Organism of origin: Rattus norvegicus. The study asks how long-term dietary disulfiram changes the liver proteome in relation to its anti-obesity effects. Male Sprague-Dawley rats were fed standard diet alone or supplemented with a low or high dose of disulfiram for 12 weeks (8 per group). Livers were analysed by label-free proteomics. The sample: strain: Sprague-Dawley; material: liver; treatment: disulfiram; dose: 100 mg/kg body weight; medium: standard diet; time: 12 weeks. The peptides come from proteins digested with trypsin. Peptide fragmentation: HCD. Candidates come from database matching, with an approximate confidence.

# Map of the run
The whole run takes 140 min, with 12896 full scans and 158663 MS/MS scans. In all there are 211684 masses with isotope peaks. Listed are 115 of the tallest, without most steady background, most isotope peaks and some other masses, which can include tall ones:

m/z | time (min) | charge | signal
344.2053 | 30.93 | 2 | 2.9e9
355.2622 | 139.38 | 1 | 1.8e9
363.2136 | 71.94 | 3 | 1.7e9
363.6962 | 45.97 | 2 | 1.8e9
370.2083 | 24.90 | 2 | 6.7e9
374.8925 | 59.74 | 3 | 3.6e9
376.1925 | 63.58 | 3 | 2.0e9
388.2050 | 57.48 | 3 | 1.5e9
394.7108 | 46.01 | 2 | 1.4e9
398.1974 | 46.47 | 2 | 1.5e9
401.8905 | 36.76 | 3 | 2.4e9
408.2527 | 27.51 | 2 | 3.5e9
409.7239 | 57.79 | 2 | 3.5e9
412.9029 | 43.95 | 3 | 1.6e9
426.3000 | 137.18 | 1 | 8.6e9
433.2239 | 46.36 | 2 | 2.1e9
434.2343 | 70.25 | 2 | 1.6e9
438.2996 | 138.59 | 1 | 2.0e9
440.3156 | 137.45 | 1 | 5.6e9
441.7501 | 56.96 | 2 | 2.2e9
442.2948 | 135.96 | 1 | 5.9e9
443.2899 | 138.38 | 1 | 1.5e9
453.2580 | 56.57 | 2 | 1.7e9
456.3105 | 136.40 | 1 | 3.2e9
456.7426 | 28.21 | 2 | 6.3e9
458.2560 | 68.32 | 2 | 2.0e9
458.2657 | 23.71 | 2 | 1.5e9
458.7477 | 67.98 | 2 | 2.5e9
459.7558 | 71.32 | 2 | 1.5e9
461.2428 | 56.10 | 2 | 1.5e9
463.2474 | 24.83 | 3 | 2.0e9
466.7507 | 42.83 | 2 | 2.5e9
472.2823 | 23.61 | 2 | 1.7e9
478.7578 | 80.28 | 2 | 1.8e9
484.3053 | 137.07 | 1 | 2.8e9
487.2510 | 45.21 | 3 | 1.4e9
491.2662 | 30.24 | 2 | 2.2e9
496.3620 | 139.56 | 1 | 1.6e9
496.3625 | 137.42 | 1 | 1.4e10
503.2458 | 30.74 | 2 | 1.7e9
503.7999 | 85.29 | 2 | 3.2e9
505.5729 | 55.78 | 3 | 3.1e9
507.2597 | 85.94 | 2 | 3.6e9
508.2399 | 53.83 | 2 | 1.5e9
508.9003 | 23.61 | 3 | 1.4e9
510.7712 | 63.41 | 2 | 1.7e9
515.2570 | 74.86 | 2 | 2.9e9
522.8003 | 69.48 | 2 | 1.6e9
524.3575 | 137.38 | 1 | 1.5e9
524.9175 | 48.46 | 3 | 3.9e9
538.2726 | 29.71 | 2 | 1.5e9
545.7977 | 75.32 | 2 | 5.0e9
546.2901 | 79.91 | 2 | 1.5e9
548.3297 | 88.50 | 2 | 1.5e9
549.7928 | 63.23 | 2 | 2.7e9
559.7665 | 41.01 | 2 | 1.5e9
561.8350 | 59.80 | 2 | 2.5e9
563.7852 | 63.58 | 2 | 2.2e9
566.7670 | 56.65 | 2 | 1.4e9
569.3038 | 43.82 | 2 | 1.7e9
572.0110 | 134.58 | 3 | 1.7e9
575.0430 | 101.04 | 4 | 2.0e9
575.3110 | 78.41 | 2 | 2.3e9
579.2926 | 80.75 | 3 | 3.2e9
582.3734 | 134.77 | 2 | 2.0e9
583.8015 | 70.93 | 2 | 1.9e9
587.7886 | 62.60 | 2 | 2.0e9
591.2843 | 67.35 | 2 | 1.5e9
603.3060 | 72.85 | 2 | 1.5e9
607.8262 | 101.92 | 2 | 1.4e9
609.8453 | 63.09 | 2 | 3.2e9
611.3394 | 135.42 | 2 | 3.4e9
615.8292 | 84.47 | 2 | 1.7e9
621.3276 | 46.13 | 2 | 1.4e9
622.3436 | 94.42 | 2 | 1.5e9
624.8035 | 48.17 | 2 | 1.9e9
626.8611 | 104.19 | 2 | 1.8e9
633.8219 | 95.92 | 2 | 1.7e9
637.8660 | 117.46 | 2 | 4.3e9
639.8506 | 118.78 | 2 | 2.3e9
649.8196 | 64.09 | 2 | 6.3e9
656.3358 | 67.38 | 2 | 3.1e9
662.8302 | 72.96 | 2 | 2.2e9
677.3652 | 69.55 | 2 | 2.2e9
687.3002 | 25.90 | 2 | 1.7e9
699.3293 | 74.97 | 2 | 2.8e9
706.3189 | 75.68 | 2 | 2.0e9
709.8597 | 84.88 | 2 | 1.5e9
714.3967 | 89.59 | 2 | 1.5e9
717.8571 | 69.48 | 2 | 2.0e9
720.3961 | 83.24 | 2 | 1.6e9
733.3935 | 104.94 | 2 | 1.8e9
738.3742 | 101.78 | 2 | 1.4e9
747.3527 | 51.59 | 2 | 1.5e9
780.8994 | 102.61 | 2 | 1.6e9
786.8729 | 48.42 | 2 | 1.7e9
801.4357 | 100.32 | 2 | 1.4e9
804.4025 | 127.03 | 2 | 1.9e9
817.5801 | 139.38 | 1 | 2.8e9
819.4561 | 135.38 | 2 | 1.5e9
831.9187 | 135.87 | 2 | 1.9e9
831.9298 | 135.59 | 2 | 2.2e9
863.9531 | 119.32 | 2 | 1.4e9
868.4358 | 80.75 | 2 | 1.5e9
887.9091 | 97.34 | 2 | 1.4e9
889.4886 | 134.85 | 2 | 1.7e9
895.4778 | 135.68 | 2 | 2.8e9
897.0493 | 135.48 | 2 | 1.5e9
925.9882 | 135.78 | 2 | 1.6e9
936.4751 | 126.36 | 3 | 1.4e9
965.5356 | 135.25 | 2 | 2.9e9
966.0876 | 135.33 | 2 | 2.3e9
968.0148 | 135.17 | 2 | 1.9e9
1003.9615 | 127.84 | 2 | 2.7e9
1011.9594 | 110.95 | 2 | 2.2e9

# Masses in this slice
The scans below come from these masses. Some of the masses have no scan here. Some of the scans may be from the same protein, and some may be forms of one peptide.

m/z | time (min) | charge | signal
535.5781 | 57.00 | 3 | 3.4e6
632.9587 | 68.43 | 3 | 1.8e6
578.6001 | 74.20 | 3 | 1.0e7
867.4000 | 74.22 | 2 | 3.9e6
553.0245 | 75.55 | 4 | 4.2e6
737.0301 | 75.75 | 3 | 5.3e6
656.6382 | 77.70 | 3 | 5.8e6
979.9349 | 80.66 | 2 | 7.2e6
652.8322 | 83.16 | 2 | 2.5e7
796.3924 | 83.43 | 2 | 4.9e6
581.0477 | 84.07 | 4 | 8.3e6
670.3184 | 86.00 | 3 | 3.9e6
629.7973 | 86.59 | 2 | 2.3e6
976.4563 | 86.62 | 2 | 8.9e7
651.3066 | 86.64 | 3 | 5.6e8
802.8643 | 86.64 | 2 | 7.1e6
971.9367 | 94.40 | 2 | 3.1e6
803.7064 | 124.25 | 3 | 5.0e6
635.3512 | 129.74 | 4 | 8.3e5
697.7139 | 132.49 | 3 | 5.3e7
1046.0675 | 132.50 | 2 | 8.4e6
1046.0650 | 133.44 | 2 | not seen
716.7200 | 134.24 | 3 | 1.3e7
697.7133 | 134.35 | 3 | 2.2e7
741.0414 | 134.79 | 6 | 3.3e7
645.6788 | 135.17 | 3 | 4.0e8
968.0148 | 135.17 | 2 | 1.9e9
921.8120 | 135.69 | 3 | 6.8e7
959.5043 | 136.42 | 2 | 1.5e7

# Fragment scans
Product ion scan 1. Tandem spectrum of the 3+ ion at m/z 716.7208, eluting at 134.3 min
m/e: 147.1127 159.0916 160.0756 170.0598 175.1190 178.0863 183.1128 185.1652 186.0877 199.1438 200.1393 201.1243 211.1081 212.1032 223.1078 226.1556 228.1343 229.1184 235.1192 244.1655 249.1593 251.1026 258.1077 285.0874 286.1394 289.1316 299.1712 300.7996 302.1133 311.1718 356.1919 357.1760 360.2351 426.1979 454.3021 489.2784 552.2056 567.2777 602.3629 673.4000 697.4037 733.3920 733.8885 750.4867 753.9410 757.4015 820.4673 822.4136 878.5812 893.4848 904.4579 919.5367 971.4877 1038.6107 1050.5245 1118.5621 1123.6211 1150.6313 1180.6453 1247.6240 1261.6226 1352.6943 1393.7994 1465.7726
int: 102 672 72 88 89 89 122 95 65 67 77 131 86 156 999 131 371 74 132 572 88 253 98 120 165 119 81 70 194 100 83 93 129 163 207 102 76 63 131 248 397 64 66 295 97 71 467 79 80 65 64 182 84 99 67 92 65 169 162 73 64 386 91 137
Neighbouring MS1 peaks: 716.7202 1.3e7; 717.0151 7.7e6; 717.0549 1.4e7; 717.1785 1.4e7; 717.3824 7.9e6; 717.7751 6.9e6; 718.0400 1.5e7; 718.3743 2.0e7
Top candidate: LNAGEVVIGDGGFVFALEK[+57.0215]R
How sure: good
From: Betaine--homocysteine S-methyltransferase 1 (Bhmt, O09171)
Peak assignments: {"y1": 175.1190, "y2": 360.2351, "y3": 489.2784, "y4": 602.3629, "y5": 673.4000, "y6": 820.4673, "y7": 919.5367, "y9": 1123.6211, "y10": 1180.6453, "y12": 1352.6943, "y13": 1465.7726, "y13++": 733.3920, "b2": 228.1343, "b3": 299.1712, "b4": 356.1919, "b2-NH3": 211.1081, "b6-NH3": 567.2777, "a2": 200.1393, "internal-AGE": 258.1077, "internal-GEV": 286.1394, "internal-AGEV": 357.1760, "y13++ M+1": 733.8885}

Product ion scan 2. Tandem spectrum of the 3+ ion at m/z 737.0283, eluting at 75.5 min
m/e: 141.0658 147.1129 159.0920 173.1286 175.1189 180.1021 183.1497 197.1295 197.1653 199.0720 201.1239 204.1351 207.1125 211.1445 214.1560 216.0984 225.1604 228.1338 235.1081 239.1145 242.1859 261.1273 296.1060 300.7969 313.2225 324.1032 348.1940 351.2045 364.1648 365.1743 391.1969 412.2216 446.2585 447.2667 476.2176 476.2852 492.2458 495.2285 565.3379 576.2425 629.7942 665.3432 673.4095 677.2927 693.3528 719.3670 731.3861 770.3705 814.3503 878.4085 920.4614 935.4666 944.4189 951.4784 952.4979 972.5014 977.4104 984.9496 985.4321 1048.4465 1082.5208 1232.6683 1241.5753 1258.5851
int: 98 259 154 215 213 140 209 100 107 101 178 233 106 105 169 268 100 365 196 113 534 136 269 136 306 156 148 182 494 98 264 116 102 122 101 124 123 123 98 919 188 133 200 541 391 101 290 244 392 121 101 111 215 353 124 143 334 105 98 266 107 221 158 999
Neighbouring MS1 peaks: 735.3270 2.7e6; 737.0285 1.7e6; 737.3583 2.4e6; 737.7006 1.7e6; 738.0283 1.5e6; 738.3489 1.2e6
Top candidate: LKAYLM[+15.9949]SQPLAYHTPDC[+57.0215]GK
How sure: firm
From: a variant or close relative of Betaine--homocysteine S-methyltransferase 1 (Bhmt, O09171)
Peak assignments: {"y1": 147.1129, "y2": 204.1351, "y3": 364.1648, "y5": 576.2425, "y6": 677.2927, "y7": 814.3503, "y8": 977.4104, "y9": 1048.4465, "y11": 1258.5851, "y11++": 629.7942, "b2": 242.1859, "b3": 313.2225, "b4": 476.2852, "b7++": 412.2216, "b11": 1232.6683, "b2-NH3": 225.1604, "internal-PL-CO": 183.1497, "internal-AY-CO": 207.1125, "internal-PL": 211.1445, "internal-SQ": 216.0984, "internal-AY": 235.1081, "internal-HT": 239.1145, "internal-LM[+15.9949]": 261.1273, "internal-LM[+15.9949]SQ": 476.2176, "internal-AYLM[+15.9949]": 495.2285}

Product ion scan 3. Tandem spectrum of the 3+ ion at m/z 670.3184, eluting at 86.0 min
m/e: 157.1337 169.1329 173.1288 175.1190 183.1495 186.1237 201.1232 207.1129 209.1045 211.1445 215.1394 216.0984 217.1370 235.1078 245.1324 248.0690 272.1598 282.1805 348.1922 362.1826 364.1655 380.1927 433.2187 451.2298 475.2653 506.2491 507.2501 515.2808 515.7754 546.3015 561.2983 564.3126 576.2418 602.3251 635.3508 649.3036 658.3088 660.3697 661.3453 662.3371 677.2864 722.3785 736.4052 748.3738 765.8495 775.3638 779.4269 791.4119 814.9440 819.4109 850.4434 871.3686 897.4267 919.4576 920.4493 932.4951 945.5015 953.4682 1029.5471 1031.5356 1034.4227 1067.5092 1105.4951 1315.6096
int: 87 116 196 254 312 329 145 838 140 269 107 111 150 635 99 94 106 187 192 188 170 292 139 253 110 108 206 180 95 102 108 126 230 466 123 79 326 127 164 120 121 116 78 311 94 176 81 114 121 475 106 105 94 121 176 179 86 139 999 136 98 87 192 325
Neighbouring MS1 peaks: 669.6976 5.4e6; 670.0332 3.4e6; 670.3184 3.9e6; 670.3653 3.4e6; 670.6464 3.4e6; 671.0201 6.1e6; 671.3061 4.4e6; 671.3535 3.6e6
Top candidate: AYLMSQPLAYH[+57.0215]TPDC[+57.0215]GK
How sure: tentative
From: a variant or close relative of Betaine--homocysteine S-methyltransferase 1 (Bhmt, O09171), if the peptide is right
Peak assignments: {"y3": 364.1655, "y5": 576.2418, "y6": 677.2864, "y7": 871.3686, "y8": 1034.4227, "y9": 1105.4951, "y11": 1315.6096, "y11++": 658.3088, "y13++": 765.8495, "b2": 235.1078, "b3": 348.1922, "y2-H2O": 186.1237, "y11-H2O++": 649.3036, "a2": 207.1129, "internal-PLA": 282.1805}

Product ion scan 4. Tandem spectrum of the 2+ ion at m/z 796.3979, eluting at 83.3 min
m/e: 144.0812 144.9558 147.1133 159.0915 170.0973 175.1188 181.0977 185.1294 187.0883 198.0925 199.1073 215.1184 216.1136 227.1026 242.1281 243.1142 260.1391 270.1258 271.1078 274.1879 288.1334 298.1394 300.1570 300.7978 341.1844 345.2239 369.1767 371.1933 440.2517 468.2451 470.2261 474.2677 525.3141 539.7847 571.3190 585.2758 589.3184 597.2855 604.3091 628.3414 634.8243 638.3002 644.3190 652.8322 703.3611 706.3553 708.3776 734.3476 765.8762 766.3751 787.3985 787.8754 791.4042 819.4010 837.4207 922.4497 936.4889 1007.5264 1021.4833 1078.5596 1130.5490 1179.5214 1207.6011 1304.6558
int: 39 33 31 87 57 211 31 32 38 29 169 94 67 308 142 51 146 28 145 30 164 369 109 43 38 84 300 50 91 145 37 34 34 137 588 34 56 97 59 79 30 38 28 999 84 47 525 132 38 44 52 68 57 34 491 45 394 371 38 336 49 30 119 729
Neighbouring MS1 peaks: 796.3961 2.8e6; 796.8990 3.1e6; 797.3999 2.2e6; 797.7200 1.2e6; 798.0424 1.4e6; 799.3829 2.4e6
Top candidate: WTPEAAVEHPEAVR
How sure: firm
From: Betaine--homocysteine S-methyltransferase 1 (Bhmt, O09171)
Peak assignments: {"y1": 175.1188, "y2": 274.1879, "y3": 345.2239, "y4": 474.2677, "y5": 571.3190, "y6": 708.3776, "y7": 837.4207, "y8": 936.4889, "y9": 1007.5264, "y10": 1078.5596, "y10++": 539.7847, "y11": 1207.6011, "y11++": 604.3091, "y12": 1304.6558, "y12++": 652.8322, "y13++": 703.3611, "b2": 288.1334, "b9": 1021.4833, "y7-H2O": 819.4010, "y12-NH3++": 644.3190, "b2-H2O": 270.1258, "b6-H2O": 638.3002, "a2": 260.1391, "parent-H2O++": 787.3985, "parent-NH3++": 787.8754, "internal-TP-H2O": 181.0977, "internal-TP": 199.1073, "internal-PE": 227.1026, "internal-PEA": 298.1394, "internal-AVE": 300.1570, "internal-PEAA": 369.1767, "internal-EAAV": 371.1933, "internal-PEAAV": 468.2451, "internal-PEAAVE": 597.2855, "imm W": 159.0915}

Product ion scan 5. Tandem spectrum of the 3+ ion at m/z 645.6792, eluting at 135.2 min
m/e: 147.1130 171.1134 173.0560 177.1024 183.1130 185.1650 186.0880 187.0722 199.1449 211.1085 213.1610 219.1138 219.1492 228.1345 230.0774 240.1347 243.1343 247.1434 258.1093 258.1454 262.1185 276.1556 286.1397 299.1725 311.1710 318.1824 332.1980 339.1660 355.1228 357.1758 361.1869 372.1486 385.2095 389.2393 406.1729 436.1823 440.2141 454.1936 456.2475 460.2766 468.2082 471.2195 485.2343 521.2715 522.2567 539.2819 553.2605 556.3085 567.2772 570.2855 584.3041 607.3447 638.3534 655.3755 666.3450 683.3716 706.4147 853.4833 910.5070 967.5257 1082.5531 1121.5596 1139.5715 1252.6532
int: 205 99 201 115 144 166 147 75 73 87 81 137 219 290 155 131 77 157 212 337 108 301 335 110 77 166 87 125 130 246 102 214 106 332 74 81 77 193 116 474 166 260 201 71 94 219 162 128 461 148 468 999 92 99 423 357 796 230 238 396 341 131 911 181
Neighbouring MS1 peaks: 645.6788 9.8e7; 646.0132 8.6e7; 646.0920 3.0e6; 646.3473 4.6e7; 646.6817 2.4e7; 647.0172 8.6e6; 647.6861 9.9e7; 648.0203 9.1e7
Against scan 1, this peptide measures about 213.12 Da lighter. The peaks in common include scan 1's b2 and b3. Moved by the same mass: that scan's y2 to 147.1130 (y1 here), y3 to 276.1556 (y2 here), y4 to 389.2393 (y3 here), y5 to 460.2766 (y4 here), y6 to 607.3447 (y5 here).
Top candidate: LNAGEVVIGDGGFVFALEK
How sure: firm
From: Betaine--homocysteine S-methyltransferase 1 (Bhmt, O09171)
Peak assignments: {"y1": 147.1130, "y2": 276.1556, "y3": 389.2393, "y4": 460.2766, "y5": 607.3447, "y6": 706.4147, "y8": 910.5070, "y9": 967.5257, "y11": 1139.5715, "y11++": 570.2855, "y12": 1252.6532, "b2": 228.1345, "b3": 299.1725, "b5": 485.2343, "b6": 584.3041, "b7": 683.3716, "b9": 853.4833, "b12": 1082.5531, "y2-H2O": 258.1454, "y11-H2O": 1121.5596, "b2-NH3": 211.1085, "b4-NH3": 339.1660, "b5-NH3": 468.2082, "b6-NH3": 567.2772, "b7-NH3": 666.3450, "a6": 556.3085, "a7": 655.3755, "internal-IG": 171.1134, "internal-GD": 173.0560, "internal-VI-CO": 185.1650, "internal-NA": 186.0880, "internal-GE": 187.0722, "internal-VV": 199.1449, "internal-VI": 213.1610, "internal-FA": 219.1138, "internal-FV-CO": 219.1492, "internal-GDG": 230.0774, "internal-LE": 243.1343, "internal-FV": 247.1434, "internal-AGE": 258.1093, "internal-GGF": 262.1185, "internal-GEV": 286.1397, "internal-VFA": 318.1824, "internal-FAL": 332.1980, "internal-AGEV": 357.1758, "internal-GGFV": 361.1869, "internal-NAGE": 372.1486, "internal-GEVV": 385.2095}

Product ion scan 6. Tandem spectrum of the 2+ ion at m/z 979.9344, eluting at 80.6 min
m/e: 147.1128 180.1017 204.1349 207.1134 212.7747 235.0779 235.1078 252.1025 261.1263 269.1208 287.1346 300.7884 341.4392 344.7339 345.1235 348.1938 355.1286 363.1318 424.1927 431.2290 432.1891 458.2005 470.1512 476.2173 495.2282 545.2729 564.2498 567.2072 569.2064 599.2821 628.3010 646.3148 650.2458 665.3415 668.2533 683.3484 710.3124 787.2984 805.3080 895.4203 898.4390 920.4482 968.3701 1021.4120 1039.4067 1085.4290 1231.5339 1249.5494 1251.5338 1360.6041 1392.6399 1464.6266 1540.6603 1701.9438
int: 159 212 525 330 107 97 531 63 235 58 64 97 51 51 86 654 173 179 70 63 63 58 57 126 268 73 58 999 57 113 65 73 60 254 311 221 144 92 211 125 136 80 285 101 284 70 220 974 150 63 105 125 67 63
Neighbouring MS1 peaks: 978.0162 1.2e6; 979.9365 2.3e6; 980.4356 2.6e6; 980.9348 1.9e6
Top candidate: AYLM[+15.9949]SQPLAYHTPDC[+47.9847]GK
How sure: good
From: a variant or close relative of Betaine--homocysteine S-methyltransferase 1 (Bhmt, O09171)
Peak assignments: {"y1": 147.1128, "y2": 204.1349, "y3": 355.1286, "y4": 470.1512, "y5": 567.2072, "y6": 668.2533, "y7": 805.3080, "y8": 968.3701, "y9": 1039.4067, "y11": 1249.5494, "y13": 1464.6266, "b2": 235.1078, "b3": 348.1938, "b4": 495.2282, "b6": 710.3124, "b8": 920.4482, "b11++": 646.3148, "b12": 1392.6399, "y6-H2O": 650.2458, "y7-H2O": 787.2984, "y9-H2O": 1021.4120, "y11-H2O": 1231.5339, "y12-NH3": 1360.6041, "b4-CH4SO": 431.2290, "b5-H2O": 564.2498, "a2": 207.1134, "internal-LM[+15.9949]": 261.1263, "internal-M[+15.9949]SQ-H2O": 345.1235, "internal-M[+15.9949]SQ": 363.1318, "internal-LM[+15.9949]SQ": 476.2173, "internal-PLAYHT": 683.3484}

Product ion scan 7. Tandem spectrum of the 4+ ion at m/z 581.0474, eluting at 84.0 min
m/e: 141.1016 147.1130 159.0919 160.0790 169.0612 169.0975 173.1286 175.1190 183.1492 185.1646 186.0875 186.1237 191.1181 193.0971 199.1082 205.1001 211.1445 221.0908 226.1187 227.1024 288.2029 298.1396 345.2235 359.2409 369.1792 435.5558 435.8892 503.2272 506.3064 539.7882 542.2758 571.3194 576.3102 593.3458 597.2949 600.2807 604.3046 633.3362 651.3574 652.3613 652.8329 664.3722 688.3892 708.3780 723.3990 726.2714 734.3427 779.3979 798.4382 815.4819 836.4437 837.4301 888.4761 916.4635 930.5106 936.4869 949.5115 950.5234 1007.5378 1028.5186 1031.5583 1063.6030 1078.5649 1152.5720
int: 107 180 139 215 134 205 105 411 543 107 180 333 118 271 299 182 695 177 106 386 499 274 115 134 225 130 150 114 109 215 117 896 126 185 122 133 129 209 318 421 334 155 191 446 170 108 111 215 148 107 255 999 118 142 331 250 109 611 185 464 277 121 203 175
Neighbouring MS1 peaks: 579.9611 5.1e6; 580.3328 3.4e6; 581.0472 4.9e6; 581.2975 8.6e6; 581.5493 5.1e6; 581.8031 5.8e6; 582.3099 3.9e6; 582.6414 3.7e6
Relative to scan 4, this peptide measures about 729.38 Da heavier. Shared peaks include scan 4's y6, y7, y8, y9, y10, y10++, y11++ and y12++.
Top candidate: GYVK[+57.0215]AGPWTPEAAVEHPEAVR
How sure: fair
From: Betaine--homocysteine S-methyltransferase 1 (Bhmt, O09171), if the peptide is right
Peak assignments: {"y1": 175.1190, "y3": 345.2235, "y5": 571.3194, "y6": 708.3780, "y7": 837.4301, "y8": 936.4869, "y9": 1007.5378, "y10": 1078.5649, "y10++": 539.7882, "y11++": 604.3046, "y12++": 652.8329, "y12+++": 435.5558, "b2": 221.0908, "b5": 576.3102, "b6": 633.3362, "b8": 916.4635, "a2": 193.0971, "a8": 888.4761, "internal-AGP": 226.1187, "internal-PEA": 298.1396, "internal-PEAA": 369.1792, "imm W": 159.0919, "y12+++ M+1": 435.8892}

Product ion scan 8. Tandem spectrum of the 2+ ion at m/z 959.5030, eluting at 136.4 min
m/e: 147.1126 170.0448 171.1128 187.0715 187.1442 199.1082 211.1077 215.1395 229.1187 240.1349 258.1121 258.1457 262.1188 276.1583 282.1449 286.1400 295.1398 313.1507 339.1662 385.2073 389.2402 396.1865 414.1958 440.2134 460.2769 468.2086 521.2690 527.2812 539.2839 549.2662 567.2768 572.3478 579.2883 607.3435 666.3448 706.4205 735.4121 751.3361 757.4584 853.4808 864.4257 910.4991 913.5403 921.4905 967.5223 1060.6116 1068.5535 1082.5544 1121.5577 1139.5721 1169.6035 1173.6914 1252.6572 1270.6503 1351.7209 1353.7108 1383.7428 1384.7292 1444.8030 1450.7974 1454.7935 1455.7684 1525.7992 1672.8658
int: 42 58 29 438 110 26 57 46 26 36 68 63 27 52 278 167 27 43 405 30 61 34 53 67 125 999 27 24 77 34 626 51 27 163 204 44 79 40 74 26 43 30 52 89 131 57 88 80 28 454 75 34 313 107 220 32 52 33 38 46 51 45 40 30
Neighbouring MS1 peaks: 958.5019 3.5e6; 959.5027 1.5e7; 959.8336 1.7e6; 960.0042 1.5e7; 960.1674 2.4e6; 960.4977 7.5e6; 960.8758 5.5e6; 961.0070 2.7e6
Compared with scan 5, this peptide measures about 17.02 Da lighter. Shared peaks include that scan's y2, y3, y4, y5, y8, y9, y11 and y12. Moved by the same mass: that scan's b2 to 211.1077, b3 to 282.1449, b5 to 468.2086, b6 to 567.2768, b7 to 666.3448.
Top candidate: LN[-17.0265]AGEVVIGDGGFVFALEK
How sure: fair
From: Betaine--homocysteine S-methyltransferase 1 (Bhmt, O09171), if the peptide is right
Peak assignments: {"y1": 147.1126, "y2": 276.1583, "y3": 389.2402, "y4": 460.2769, "y5": 607.3435, "y7": 853.4808, "y8": 910.4991, "y9": 967.5223, "y10": 1082.5544, "y11": 1139.5721, "y12": 1252.6572, "y13": 1351.7209, "y14": 1450.7974, "b2": 211.1077, "b3": 282.1449, "b4": 339.1662, "b5": 468.2086, "b6": 567.2768, "b7": 666.3448, "y2-H2O": 258.1457, "y11-H2O": 1121.5577, "b6-H2O": 549.2662, "a5": 440.2134, "a6": 539.2839, "internal-IG": 171.1128, "internal-GE": 187.0715, "internal-EV": 229.1187, "internal-GGF": 262.1188, "internal-GEV": 286.1400, "internal-GEVV": 385.2073}

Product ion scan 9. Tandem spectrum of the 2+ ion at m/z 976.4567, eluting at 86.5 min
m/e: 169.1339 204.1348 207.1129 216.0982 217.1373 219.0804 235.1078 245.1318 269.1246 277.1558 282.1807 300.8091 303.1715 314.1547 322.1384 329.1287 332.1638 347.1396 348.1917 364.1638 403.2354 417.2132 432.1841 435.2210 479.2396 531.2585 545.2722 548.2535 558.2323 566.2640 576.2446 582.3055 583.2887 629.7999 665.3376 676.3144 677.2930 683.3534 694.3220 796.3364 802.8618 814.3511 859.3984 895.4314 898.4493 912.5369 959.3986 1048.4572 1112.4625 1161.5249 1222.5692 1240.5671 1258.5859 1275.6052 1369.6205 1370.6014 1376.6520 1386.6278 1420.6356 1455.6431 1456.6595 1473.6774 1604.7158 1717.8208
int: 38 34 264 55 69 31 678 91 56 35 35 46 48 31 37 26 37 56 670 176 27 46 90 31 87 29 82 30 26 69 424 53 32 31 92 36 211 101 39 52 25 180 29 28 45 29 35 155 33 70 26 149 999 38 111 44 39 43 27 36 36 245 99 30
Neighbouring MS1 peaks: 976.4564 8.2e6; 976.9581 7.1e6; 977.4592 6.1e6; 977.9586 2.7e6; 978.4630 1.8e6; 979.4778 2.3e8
Relative to scan 6, the neutral mass is about 6.96 Da lighter. The peaks in common include that scan's b2, b3 and y2.
Top candidate: AYLMSQPLAYHTPDC[+57.0215]GK
How sure: firm
From: a variant or close relative of Betaine--homocysteine S-methyltransferase 1 (Bhmt, O09171)
Peak assignments: {"y2": 204.1348, "y3": 364.1638, "y5": 576.2446, "y6": 677.2930, "y7": 814.3511, "y9": 1048.4572, "y10": 1161.5249, "y11": 1258.5859, "y11++": 629.7999, "y12": 1386.6278, "y13": 1473.6774, "y14": 1604.7158, "y14++": 802.8618, "y15": 1717.8208, "y15++": 859.3984, "b2": 235.1078, "b3": 348.1917, "b5": 566.2640, "b6": 694.3220, "b11": 1275.6052, "b12": 1376.6520, "y3-NH3": 347.1396, "y5-H2O": 558.2323, "y7-H2O": 796.3364, "y8-H2O": 959.3986, "y11-H2O": 1240.5671, "y12-NH3": 1369.6205, "y13-NH3": 1456.6595, "b5-H2O": 548.2535, "b6-H2O": 676.3144, "a2": 207.1129, "internal-SQ": 216.0982, "internal-LM-CO": 217.1373, "internal-MS": 219.0804, "internal-LM": 245.1318, "internal-YL": 277.1558, "internal-PLA": 282.1807, "internal-LMS-H2O": 314.1547, "internal-LMS": 332.1638, "internal-PLAYH": 582.3055, "internal-PLAYHT": 683.3534}

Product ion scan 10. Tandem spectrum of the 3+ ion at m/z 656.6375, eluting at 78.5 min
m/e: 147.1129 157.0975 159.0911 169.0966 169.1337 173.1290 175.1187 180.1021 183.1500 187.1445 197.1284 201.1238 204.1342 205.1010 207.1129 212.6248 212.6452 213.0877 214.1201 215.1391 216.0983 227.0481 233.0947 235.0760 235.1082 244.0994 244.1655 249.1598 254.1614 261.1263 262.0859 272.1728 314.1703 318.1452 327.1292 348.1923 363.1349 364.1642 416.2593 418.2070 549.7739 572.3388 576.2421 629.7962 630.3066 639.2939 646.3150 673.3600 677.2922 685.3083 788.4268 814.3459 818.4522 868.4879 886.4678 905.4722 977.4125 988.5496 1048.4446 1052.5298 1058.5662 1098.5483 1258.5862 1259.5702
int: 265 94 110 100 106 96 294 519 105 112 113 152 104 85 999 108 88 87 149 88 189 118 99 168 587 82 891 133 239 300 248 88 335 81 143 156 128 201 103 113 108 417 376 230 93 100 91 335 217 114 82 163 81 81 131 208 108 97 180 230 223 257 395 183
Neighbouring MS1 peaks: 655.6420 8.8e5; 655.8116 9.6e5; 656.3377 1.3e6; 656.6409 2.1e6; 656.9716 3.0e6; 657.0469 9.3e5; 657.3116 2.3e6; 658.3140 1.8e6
Relative to scan 6, this peptide measures about 9.04 Da heavier. Shared peaks include that scan's b2, b3, b11++, y1 and y2. Moved by the same mass: scan 6's y3 to 364.1642, y5 to 576.2421, y6 to 677.2922, y7 to 814.3459, y8 to 977.4125.
Top candidate: AYLM[+15.9949]SQPLAYHTPDC[+57.0215]GK
How sure: firm
From: a variant or close relative of Betaine--homocysteine S-methyltransferase 1 (Bhmt, O09171)
Peak assignments: {"y1": 147.1129, "y2": 204.1342, "y3": 364.1642, "y5": 576.2421, "y6": 677.2922, "y7": 814.3459, "y8": 977.4125, "y9": 1048.4446, "y11": 1258.5862, "y11++": 629.7962, "b2": 235.1082, "b3": 348.1923, "b11++": 646.3150, "y12-NH3++": 685.3083, "a2": 207.1129, "internal-M[+15.9949]SQ": 363.1349}

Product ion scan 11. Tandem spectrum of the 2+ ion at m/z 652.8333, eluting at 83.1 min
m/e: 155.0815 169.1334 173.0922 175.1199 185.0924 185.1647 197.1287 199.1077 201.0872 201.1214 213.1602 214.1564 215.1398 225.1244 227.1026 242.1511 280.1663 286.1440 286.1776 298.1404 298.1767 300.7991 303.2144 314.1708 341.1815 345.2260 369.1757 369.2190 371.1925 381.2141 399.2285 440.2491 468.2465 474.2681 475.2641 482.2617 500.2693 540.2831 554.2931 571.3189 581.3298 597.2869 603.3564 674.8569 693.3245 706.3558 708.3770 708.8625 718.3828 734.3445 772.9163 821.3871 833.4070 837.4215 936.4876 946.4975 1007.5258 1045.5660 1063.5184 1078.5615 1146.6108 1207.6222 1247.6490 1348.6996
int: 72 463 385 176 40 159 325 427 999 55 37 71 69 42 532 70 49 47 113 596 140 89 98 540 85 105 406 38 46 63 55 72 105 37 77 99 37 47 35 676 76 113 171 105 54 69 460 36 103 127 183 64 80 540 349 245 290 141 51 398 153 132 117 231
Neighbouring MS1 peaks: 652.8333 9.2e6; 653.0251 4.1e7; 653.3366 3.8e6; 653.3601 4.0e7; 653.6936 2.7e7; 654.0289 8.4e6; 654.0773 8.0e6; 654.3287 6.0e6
Relative to scan 4, the neutral mass is about 287.13 Da lighter. The peaks in common include that scan's y4, y5, y6, y7, y8, y9, y10 and y11. Moved by the same mass: scan 4's b9 to 734.3445 (b7 here).
Top candidate: PEAAVEHPEAVR
How sure: firm
From: Betaine--homocysteine S-methyltransferase 1 (Bhmt, O09171)
Peak assignments: {"y1": 175.1199, "y3": 345.2260, "y4": 474.2681, "y5": 571.3189, "y6": 708.3770, "y7": 837.4215, "y8": 936.4876, "y9": 1007.5258, "y10": 1078.5615, "y11": 1207.6222, "b2": 227.1026, "b3": 298.1404, "b4": 369.1757, "b5": 468.2465, "b6": 597.2869, "b7": 734.3445, "y5-NH3": 554.2931, "a2": 199.1077, "a4": 341.1815, "a5": 440.2491, "a7": 706.3558, "internal-EA-CO": 173.0922, "internal-EA": 201.0872, "internal-AAV": 242.1511, "internal-EAAV": 371.1925}

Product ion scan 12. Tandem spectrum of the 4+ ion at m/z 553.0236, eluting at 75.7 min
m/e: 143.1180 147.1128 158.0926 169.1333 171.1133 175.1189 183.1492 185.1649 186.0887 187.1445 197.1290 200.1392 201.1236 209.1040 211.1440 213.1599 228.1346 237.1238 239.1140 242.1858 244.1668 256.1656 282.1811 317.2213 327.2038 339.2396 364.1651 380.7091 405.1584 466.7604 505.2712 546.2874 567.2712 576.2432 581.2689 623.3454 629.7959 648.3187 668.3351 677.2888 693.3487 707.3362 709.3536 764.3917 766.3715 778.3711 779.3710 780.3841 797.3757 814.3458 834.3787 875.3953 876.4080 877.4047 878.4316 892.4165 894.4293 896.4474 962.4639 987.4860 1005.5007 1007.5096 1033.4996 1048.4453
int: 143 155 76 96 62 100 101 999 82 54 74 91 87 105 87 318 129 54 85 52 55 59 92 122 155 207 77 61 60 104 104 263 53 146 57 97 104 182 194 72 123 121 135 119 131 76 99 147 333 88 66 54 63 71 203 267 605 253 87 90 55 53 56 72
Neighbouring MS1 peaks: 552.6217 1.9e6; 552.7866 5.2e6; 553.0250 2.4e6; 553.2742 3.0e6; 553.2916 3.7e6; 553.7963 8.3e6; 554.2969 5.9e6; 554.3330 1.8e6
Same neutral mass as scan 2, in a different charge state and at about the same time. Shared peaks include scan 2's b2, y1, y3, y5, y6, y7, y9 and y11++.
Top candidate: LKAYLM[+15.9949]SQPLAYHTPDC[+57.0215]GK
How sure: good
From: a variant or close relative of Betaine--homocysteine S-methyltransferase 1 (Bhmt, O09171)
Peak assignments: {"y1": 147.1128, "y3": 364.1651, "y5": 576.2432, "y6": 677.2888, "y7": 814.3458, "y9": 1048.4453, "y10++": 581.2689, "y11++": 629.7959, "b2": 242.1858}

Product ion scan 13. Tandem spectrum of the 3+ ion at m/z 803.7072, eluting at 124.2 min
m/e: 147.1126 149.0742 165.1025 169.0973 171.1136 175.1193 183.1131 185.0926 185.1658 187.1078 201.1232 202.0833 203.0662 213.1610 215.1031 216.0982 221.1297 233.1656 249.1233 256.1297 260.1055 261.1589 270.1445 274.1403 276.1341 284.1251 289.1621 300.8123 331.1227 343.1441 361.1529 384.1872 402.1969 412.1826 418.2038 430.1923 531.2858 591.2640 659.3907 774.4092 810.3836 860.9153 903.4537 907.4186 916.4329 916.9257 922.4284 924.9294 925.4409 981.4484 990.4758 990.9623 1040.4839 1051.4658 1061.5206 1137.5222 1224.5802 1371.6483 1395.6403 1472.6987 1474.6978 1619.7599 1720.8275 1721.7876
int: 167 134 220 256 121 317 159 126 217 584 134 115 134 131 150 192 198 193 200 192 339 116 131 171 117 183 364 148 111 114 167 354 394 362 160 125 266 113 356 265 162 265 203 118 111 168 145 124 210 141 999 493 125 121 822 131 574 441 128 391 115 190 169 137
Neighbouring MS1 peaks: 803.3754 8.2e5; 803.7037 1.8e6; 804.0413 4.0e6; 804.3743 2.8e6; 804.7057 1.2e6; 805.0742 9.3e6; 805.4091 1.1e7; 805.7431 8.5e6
Top candidate: AGSN[+0.9840]VMQTFTFYASEDKLENR
How sure: fair
Could also be: AGSNVMQ[+0.9840]TFTFYASEDKLENR [speculative]
Too few site-determining ions to place the modification firmly.
From: Betaine--homocysteine S-methyltransferase 1 (Bhmt, O09171)
Peak assignments for the first candidate: {"y1": 175.1193, "y2": 289.1621, "y3": 418.2038, "y4": 531.2858, "y5": 659.3907, "y6": 774.4092, "y7": 903.4537, "y8": 990.4758, "y9": 1061.5206, "y10": 1224.5802, "y11": 1371.6483, "y12": 1472.6987, "y13": 1619.7599, "y13++": 810.3836, "y14": 1720.8275, "y14++": 860.9153, "y15++": 924.9294, "b3": 216.0982, "b4": 331.1227, "b5": 430.1923, "y15-NH3++": 916.4329, "y16-H2O++": 981.4484, "b5-H2O": 412.1826, "a5": 402.1969, "internal-N[+0.9840]V-CO": 187.1078, "internal-SN[+0.9840]": 203.0662, "internal-N[+0.9840]V": 215.1031, "internal-TF-CO": 221.1297, "internal-TF": 249.1233, "internal-MQ": 260.1055, "internal-MQT-H2O": 343.1441, "internal-MQT": 361.1529}

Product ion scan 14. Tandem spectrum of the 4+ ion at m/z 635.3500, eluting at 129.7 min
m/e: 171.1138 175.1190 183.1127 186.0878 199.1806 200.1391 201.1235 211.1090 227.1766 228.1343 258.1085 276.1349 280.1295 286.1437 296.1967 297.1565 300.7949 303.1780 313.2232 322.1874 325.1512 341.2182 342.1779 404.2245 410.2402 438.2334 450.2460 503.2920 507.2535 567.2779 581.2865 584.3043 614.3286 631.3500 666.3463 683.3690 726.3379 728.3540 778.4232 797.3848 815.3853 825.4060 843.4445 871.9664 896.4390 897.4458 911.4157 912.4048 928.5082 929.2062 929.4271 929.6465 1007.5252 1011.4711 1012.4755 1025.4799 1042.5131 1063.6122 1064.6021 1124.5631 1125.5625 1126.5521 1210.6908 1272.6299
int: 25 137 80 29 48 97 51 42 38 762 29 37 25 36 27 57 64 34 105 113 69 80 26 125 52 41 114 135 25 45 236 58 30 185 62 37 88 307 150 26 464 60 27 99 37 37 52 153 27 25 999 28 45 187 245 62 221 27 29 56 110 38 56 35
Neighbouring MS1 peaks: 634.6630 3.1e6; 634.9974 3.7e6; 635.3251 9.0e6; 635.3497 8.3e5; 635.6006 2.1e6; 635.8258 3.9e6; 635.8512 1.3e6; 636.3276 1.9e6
Against scan 1, this peptide measures about 390.23 Da heavier. The peaks in common include that scan's b2. Shifted by that mass, divided by the ion's charge: scan 1's y5 to 1063.6122 (y9 here), y6 to 1210.6908 (y10 here), y13++ to 928.5082 (y17++ here).
Top candidate: LNAGEVVIGDGGFVFALEKRGYVK
How sure: good
From: Betaine--homocysteine S-methyltransferase 1 (Bhmt, O09171)
Peak assignments: {"y9": 1063.6122, "y10": 1210.6908, "y15++": 843.4445, "y16++": 871.9664, "y17++": 928.5082, "b2": 228.1343, "b6": 584.3043, "b7": 683.3690, "y5-NH3++": 303.1780, "b2-NH3": 211.1090, "b6-NH3": 567.2779, "b7-NH3": 666.3463, "b11-H2O": 1007.5252, "a2": 200.1391, "internal-AGE": 258.1085}
Further peaks fit a co-eluting peptide: GGLLNSFMQFR, charge 2, m/z 635.32; its peaks: y1 175.1190, y2 322.1874, b4 341.2182, y3 450.2460, y4 581.2865, y5 728.3540, y6 815.3853, y7 929.4271, y8 1042.5131

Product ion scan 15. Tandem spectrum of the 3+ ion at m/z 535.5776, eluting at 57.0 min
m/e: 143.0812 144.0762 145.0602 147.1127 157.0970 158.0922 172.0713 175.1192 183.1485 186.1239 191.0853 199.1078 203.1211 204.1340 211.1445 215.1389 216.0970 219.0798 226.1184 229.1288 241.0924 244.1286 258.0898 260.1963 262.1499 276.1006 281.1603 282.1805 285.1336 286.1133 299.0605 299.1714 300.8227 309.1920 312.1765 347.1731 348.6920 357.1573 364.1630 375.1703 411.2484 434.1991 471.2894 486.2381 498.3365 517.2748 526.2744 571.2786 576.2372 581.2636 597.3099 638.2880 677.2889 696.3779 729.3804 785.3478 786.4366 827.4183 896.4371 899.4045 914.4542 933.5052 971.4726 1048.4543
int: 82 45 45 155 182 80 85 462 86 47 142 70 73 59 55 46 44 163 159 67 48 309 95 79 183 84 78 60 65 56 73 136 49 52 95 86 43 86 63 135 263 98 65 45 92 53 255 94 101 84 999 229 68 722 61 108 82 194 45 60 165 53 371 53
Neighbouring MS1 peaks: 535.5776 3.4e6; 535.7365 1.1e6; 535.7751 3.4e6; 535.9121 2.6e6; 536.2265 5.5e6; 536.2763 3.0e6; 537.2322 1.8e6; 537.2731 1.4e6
Compared with scan 9, the neutral mass is about 347.19 Da lighter. The peaks in common include that scan's y2, y3, y5, y6 and y9. Shifted by that mass: that scan's b5 to 219.0798 (b2 here).
Top candidate: MSQPLAYHTPDC[+57.0215]GK
How sure: good
From: a variant or close relative of Betaine--homocysteine S-methyltransferase 1 (Bhmt, O09171)
Peak assignments: {"y1": 147.1127, "y2": 204.1340, "y3": 364.1630, "y5": 576.2372, "y6": 677.2889, "y9": 1048.4543, "y10++": 581.2636, "b2": 219.0798, "y2-H2O": 186.1239, "a2": 191.0853}

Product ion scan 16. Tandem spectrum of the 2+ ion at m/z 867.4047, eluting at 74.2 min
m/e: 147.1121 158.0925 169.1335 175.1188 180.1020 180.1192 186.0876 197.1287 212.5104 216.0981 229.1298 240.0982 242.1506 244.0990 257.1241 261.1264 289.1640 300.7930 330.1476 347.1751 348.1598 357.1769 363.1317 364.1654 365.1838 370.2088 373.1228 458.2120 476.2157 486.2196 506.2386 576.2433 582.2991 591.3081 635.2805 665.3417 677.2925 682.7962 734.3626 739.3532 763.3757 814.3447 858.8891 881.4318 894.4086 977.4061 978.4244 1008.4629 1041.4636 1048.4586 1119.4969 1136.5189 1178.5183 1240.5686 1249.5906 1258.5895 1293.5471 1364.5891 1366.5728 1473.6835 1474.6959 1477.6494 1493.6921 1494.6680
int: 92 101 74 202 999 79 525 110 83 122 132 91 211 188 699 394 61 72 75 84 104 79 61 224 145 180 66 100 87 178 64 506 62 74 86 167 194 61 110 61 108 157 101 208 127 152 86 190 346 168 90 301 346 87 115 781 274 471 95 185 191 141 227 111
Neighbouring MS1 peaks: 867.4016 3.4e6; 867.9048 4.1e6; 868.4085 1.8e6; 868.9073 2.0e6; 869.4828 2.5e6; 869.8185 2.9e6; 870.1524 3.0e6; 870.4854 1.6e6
Compared with scan 10, this peptide measures about 234.10 Da lighter. The peaks in common include scan 10's y1, y3, y5, y6, y7, y8, y9 and y11.
Top candidate: LM[+15.9949]SQPLAYHTPDC[+57.0215]GK
How sure: firm
From: a variant or close relative of Betaine--homocysteine S-methyltransferase 1 (Bhmt, O09171)
Peak assignments: {"y1": 147.1121, "y3": 364.1654, "y5": 576.2433, "y6": 677.2925, "y7": 814.3447, "y8": 977.4061, "y9": 1048.4586, "y11": 1258.5895, "y13": 1473.6835, "b2": 261.1264, "b3": 348.1598, "b4": 476.2157, "y11-H2O": 1240.5686, "b2-CH4SO": 197.1287, "b3-H2O": 330.1476, "b4-H2O": 458.2120, "parent-NH3++": 858.8891, "internal-M[+15.9949]SQ": 363.1317, "internal-PLAYH": 582.2991, "y13 M+1": 1474.6959}

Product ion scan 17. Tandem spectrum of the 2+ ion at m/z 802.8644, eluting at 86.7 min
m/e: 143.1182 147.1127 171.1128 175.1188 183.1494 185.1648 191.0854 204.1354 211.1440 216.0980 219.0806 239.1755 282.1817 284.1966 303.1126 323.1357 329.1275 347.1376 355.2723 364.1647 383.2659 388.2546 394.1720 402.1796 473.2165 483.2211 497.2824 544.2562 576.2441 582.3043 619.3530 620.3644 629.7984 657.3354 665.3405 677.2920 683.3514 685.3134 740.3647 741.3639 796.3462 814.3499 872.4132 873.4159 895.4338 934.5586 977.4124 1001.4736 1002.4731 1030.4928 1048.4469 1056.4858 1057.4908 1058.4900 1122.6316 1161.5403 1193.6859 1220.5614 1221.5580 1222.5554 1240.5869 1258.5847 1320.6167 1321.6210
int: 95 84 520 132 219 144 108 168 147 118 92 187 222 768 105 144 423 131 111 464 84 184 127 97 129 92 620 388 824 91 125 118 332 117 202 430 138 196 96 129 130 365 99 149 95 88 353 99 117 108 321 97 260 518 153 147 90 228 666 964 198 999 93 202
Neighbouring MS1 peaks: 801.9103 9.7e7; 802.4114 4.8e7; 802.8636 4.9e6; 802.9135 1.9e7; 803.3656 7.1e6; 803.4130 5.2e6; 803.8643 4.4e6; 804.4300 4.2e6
The same neutral mass as scan 15, in a different charge state, but 30 min later. Recurring here: that scan's b2, y1, y2, y3, y5, y6 and y9.
Top candidate: MSQPLAYHTPDC[+57.0215]GK
How sure: firm
From: a variant or close relative of Betaine--homocysteine S-methyltransferase 1 (Bhmt, O09171)
Peak assignments: {"y1": 147.1127, "y2": 204.1354, "y3": 364.1647, "y5": 576.2441, "y6": 677.2920, "y7": 814.3499, "y8": 977.4124, "y9": 1048.4469, "y10": 1161.5403, "y11": 1258.5847, "y11++": 629.7984, "b2": 219.0806, "b3": 347.1376, "y7-H2O": 796.3462, "y11-H2O": 1240.5869, "y12-NH3++": 685.3134, "b3-H2O": 329.1275, "a2": 191.0854, "internal-PLA": 282.1817, "internal-YHT": 402.1796, "internal-AYHT": 473.2165, "internal-PLAYH": 582.3043, "internal-PLAYHT": 683.3514}
Further peaks fit a co-eluting peptide: VALVYGQMNEPPGAR, charge 2, m/z 801.41; its peaks: b2 171.1128, y1 175.1188, b3 284.1966, b4 383.2659, y5 497.2824, y7 740.3647, y10 1056.4858

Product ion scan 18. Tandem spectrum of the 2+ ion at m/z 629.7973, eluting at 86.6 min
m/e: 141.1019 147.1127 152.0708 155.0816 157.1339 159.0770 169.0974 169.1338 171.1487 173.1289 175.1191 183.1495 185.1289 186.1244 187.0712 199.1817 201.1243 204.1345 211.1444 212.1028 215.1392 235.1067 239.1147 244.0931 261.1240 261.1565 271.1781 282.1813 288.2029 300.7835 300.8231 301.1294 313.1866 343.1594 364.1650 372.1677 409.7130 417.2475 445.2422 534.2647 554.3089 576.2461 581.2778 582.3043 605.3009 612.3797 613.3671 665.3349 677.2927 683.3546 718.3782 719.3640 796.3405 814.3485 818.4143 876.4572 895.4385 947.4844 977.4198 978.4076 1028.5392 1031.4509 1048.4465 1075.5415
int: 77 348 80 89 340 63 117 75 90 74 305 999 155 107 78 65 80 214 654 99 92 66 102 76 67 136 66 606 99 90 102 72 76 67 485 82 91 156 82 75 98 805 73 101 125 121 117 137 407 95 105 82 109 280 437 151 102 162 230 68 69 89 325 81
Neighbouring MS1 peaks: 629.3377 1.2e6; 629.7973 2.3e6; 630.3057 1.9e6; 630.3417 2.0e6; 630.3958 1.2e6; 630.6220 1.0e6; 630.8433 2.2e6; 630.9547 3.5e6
Relative to scan 15, the neutral mass is about 346.13 Da lighter. Shared peaks include scan 15's y1, y2, y3, y5, y6, y9 and y10++.
Top candidate: PLAYHTPDC[+57.0215]GK
How sure: firm
From: a variant or close relative of Betaine--homocysteine S-methyltransferase 1 (Bhmt, O09171)
Peak assignments: {"y1": 147.1127, "y2": 204.1345, "y3": 364.1650, "y5": 576.2461, "y6": 677.2927, "y7": 814.3485, "y8": 977.4198, "y9": 1048.4465, "y10++": 581.2778, "b2": 211.1444, "b3": 282.1813, "b4": 445.2422, "b5": 582.3043, "b6": 683.3546, "b8": 895.4385, "y2-H2O": 186.1244, "y7-H2O": 796.3405, "b6-H2O": 665.3349, "a2": 183.1495, "a4": 417.2475, "a5": 554.3089, "internal-LA-CO": 157.1339, "internal-LA": 185.1289, "internal-AY": 235.1067, "internal-HT": 239.1147, "internal-YH": 301.1294, "internal-AYH": 372.1677}

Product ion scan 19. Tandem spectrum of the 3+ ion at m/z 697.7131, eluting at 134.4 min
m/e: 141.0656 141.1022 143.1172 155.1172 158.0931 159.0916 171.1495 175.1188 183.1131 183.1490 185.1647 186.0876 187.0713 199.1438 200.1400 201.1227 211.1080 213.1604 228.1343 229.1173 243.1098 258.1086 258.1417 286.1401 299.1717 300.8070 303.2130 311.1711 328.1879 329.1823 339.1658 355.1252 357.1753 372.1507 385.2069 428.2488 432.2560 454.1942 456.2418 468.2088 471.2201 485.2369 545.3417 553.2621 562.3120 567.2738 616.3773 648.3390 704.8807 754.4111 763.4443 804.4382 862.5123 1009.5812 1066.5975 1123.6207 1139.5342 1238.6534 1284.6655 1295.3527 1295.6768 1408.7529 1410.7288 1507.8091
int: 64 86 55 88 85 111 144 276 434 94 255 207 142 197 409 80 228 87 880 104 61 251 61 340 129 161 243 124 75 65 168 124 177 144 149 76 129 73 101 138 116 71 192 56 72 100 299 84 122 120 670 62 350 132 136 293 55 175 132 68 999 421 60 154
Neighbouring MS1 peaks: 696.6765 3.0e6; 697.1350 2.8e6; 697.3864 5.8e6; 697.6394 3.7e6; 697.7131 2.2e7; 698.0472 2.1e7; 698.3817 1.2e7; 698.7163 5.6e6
Against scan 1, the neutral mass is about 57.02 Da lighter. Recurring here: that scan's b2, b3 and y1. Shifted by that mass: that scan's y2 to 303.2130, y3 to 432.2560, y4 to 545.3417, y5 to 616.3773, y6 to 763.4443.
Top candidate: LNAGEVVIGDGGFVFALEKR
How sure: firm
From: Betaine--homocysteine S-methyltransferase 1 (Bhmt, O09171)
Peak assignments: {"y1": 175.1188, "y2": 303.2130, "y3": 432.2560, "y4": 545.3417, "y5": 616.3773, "y6": 763.4443, "y7": 862.5123, "y8": 1009.5812, "y9": 1066.5975, "y10": 1123.6207, "y10++": 562.3120, "y11": 1238.6534, "y12": 1295.6768, "y12++": 648.3390, "y13": 1408.7529, "y13++": 704.8807, "y14": 1507.8091, "y14++": 754.4111, "b2": 228.1343, "b3": 299.1717, "b5": 485.2369, "y1-NH3": 158.0931, "b2-NH3": 211.1080, "b4-NH3": 339.1658, "b5-NH3": 468.2088, "b6-NH3": 567.2738, "a2": 200.1400, "internal-VV-CO": 171.1495, "internal-VI-CO": 185.1647, "internal-NA": 186.0876, "internal-GE": 187.0713, "internal-VV": 199.1438, "internal-EV-CO": 201.1227, "internal-VI": 213.1604, "internal-EV": 229.1173, "internal-NAG": 243.1098, "internal-AGE": 258.1086, "internal-GEV": 286.1401, "internal-EVV": 328.1879, "internal-AGEV": 357.1753, "internal-NAGE": 372.1507, "internal-GEVV": 385.2069}

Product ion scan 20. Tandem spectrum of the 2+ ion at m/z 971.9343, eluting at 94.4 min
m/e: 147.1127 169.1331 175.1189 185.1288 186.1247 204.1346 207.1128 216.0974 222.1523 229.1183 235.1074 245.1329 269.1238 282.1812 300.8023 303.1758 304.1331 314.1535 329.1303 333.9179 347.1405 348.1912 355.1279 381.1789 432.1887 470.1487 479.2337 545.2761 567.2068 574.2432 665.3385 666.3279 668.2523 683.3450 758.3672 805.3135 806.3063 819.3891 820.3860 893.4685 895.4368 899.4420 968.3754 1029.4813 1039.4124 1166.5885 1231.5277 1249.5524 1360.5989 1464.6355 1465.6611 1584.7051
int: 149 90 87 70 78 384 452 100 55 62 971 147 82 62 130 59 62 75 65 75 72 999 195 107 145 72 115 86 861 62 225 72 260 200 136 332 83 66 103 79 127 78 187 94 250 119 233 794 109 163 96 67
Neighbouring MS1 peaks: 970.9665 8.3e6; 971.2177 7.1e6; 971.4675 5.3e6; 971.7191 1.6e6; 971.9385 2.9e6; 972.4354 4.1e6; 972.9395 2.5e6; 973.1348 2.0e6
Relative to scan 9, the neutral mass is about 9.04 Da lighter. Recurring here: scan 9's b2, b3 and y2. Shifted by that mass: scan 9's y3 to 355.1279, y5 to 567.2068, y6 to 668.2523, y7 to 805.3135, y9 to 1039.4124.
Top candidate: AYLMSQPLAYHTPDC[+47.9847]GK
How sure: good
From: a variant or close relative of Betaine--homocysteine S-methyltransferase 1 (Bhmt, O09171)
Peak assignments: {"y1": 147.1127, "y2": 204.1346, "y3": 355.1279, "y5": 567.2068, "y6": 668.2523, "y7": 805.3135, "y8": 968.3754, "y9": 1039.4124, "y11": 1249.5524, "y13": 1464.6355, "b2": 235.1074, "b3": 348.1912, "b4": 479.2337, "y2-H2O": 186.1247, "a2": 207.1128, "internal-LA": 185.1288, "internal-SQ": 216.0974, "internal-LM": 245.1329, "internal-PLA": 282.1812, "internal-MSQ-H2O": 329.1303, "internal-MSQ": 347.1405, "internal-PLAYHT": 683.3450}

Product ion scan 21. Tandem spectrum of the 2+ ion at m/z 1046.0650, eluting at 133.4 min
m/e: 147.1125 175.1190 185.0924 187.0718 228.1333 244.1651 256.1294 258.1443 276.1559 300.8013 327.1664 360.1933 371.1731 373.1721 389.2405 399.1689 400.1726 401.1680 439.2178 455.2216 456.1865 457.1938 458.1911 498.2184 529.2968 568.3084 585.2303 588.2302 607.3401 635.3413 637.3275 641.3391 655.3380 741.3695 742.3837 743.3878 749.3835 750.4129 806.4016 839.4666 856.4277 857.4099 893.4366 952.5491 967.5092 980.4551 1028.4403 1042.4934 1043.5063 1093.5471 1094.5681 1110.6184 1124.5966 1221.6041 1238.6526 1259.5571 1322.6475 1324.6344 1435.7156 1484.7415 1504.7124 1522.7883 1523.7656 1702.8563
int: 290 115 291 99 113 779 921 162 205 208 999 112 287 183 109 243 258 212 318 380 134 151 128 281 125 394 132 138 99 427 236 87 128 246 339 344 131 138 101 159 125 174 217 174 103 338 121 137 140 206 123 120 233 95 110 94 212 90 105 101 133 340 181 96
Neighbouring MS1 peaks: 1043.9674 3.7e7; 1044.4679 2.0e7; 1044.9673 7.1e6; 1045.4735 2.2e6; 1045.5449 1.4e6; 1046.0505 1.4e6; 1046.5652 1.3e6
Compared with scan 5, the neutral mass is about 156.10 Da heavier. Recurring here: that scan's y1, y2, y3, y5 and y9. Moved by the same mass: scan 5's b5 to 641.3391 (b6 here), b7 to 839.4666 (b8 here), b12 to 1238.6526 (b13 here).
Top candidate: RLNAGEVVIGDGGFVFALEK
How sure: good
From: Betaine--homocysteine S-methyltransferase 1 (Bhmt, O09171)
Peak assignments: {"y1": 147.1125, "y2": 276.1559, "y3": 389.2405, "y5": 607.3401, "y9": 967.5092, "b6": 641.3391, "b8": 839.4666, "b9": 952.5491, "b11": 1124.5966, "b13": 1238.6526, "y2-H2O": 258.1443, "b13-NH3": 1221.6041}

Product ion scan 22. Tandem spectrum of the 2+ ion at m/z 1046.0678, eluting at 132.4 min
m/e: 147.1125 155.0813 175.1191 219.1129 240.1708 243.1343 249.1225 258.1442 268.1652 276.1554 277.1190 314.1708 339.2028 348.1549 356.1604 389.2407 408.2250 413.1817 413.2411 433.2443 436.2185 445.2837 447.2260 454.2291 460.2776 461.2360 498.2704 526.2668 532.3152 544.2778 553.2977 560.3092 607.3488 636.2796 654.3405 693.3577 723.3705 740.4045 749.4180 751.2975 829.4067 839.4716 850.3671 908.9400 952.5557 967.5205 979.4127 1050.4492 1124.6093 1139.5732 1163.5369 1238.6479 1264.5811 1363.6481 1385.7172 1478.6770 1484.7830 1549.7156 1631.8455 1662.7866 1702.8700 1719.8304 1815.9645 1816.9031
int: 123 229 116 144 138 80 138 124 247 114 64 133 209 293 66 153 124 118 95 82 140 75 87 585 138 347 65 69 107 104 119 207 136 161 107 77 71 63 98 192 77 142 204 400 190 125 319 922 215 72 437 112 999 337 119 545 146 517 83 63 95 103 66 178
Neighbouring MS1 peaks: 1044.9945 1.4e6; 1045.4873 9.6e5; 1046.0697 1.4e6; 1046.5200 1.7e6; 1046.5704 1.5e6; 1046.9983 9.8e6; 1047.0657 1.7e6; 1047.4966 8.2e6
Same precursor as scan 21. Shared peaks include that scan's b9, b11, b13, y1, y2, y3, y5 and y9.
Top candidate: RLNAGEVVIGDGGFVFALEK
How sure: firm
From: Betaine--homocysteine S-methyltransferase 1 (Bhmt, O09171)
Peak assignments: {"y1": 147.1125, "y2": 276.1554, "y3": 389.2407, "y4": 460.2776, "y5": 607.3488, "y9": 967.5205, "y11": 1139.5732, "b7": 740.4045, "b8": 839.4716, "b9": 952.5557, "b11": 1124.6093, "b13": 1238.6479, "b14": 1385.7172, "b14++": 693.3577, "b15": 1484.7830, "b16": 1631.8455, "b17": 1702.8700, "b18": 1815.9645, "y2-H2O": 258.1442, "b7-NH3": 723.3705}

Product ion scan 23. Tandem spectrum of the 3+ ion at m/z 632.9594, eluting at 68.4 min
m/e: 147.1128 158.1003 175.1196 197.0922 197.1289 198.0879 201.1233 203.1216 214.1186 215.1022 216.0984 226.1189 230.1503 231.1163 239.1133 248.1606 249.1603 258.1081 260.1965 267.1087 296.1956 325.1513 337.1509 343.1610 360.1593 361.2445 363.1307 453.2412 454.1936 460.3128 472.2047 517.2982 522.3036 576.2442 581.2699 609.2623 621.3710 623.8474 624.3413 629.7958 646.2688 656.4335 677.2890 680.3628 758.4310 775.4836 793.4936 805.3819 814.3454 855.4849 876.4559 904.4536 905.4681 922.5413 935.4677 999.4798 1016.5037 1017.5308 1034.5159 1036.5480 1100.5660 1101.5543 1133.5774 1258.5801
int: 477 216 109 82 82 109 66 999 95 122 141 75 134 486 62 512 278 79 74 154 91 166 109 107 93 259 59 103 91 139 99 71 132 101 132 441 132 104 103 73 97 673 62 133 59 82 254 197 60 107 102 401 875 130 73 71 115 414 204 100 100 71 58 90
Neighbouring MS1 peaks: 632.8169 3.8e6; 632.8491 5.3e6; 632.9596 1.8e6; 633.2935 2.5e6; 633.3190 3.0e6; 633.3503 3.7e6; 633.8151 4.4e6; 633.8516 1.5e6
Compared with scan 10, this peptide measures about 71.03 Da lighter. The peaks in common include scan 10's y1, y5, y6, y7, y11 and y11++.
Top candidate: YLM[+15.9949]SQPLAYHTPDC[+57.0215]GK
How sure: fair
From: a variant or close relative of Betaine--homocysteine S-methyltransferase 1 (Bhmt, O09171), if the peptide is right
Peak assignments: {"y1": 147.1128, "y5": 576.2442, "y6": 677.2890, "y7": 814.3454, "y10++": 581.2699, "y11": 1258.5801, "y11++": 629.7958, "a2": 249.1603}

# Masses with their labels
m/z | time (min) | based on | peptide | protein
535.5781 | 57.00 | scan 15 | MSQPLAYHTPDC[+57.0215]GK | a variant or close relative of Bhmt
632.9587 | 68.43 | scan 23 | YLM[+15.9949]SQPLAYHTPDC[+57.0215]GK (uncertain) | a variant or close relative of Bhmt, if the peptide is right
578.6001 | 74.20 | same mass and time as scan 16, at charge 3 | LM[+15.9949]SQPLAYHTPDC[+57.0215]GK | a variant or close relative of Bhmt
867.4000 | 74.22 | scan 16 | LM[+15.9949]SQPLAYHTPDC[+57.0215]GK | a variant or close relative of Bhmt
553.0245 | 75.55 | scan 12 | LKAYLM[+15.9949]SQPLAYHTPDC[+57.0215]GK | a variant or close relative of Bhmt
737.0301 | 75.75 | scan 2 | LKAYLM[+15.9949]SQPLAYHTPDC[+57.0215]GK | a variant or close relative of Bhmt
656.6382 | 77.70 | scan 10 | AYLM[+15.9949]SQPLAYHTPDC[+57.0215]GK | a variant or close relative of Bhmt
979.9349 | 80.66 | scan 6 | AYLM[+15.9949]SQPLAYHTPDC[+47.9847]GK | a variant or close relative of Bhmt
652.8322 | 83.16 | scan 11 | PEAAVEHPEAVR | Bhmt
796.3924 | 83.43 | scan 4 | WTPEAAVEHPEAVR | Bhmt
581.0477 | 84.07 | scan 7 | GYVK[+57.0215]AGPWTPEAAVEHPEAVR (uncertain) | Bhmt, if the peptide is right
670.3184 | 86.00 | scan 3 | AYLMSQPLAYH[+57.0215]TPDC[+57.0215]GK (only a guess) | a variant or close relative of Bhmt, if the peptide is right
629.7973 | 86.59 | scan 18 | PLAYHTPDC[+57.0215]GK | a variant or close relative of Bhmt
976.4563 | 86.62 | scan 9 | AYLMSQPLAYHTPDC[+57.0215]GK | a variant or close relative of Bhmt
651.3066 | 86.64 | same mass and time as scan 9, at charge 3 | AYLMSQPLAYHTPDC[+57.0215]GK | a variant or close relative of Bhmt
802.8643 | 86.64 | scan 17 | MSQPLAYHTPDC[+57.0215]GK | a variant or close relative of Bhmt
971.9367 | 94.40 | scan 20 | AYLMSQPLAYHTPDC[+47.9847]GK | a variant or close relative of Bhmt
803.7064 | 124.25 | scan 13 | AGSN[+0.9840]VMQTFTFYASEDKLENR (site uncertain) | Bhmt
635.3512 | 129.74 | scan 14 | LNAGEVVIGDGGFVFALEKRGYVK | Bhmt
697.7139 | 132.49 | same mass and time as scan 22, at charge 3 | RLNAGEVVIGDGGFVFALEK | Bhmt
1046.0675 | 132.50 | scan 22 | RLNAGEVVIGDGGFVFALEK | Bhmt
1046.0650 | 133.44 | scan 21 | RLNAGEVVIGDGGFVFALEK | Bhmt
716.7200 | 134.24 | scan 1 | LNAGEVVIGDGGFVFALEK[+57.0215]R | Bhmt
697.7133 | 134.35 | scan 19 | LNAGEVVIGDGGFVFALEKR | Bhmt
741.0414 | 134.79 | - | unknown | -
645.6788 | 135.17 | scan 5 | LNAGEVVIGDGGFVFALEK | Bhmt
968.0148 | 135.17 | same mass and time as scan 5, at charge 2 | LNAGEVVIGDGGFVFALEK | Bhmt
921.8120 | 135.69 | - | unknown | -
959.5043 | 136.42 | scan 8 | LN[-17.0265]AGEVVIGDGGFVFALEK (uncertain) | Bhmt, if the peptide is right

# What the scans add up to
- Scans 1, 2, 4, 5, 6, 9, 10, 11, 12, 13, 14, 15, 16, 17, 18, 19, 20, 21 and 22: 12 peptides of Betaine--homocysteine S-methyltransferase 1 (Bhmt, O09171) or of its close relatives. Scans 3, 7, 8 and 23 may belong here too.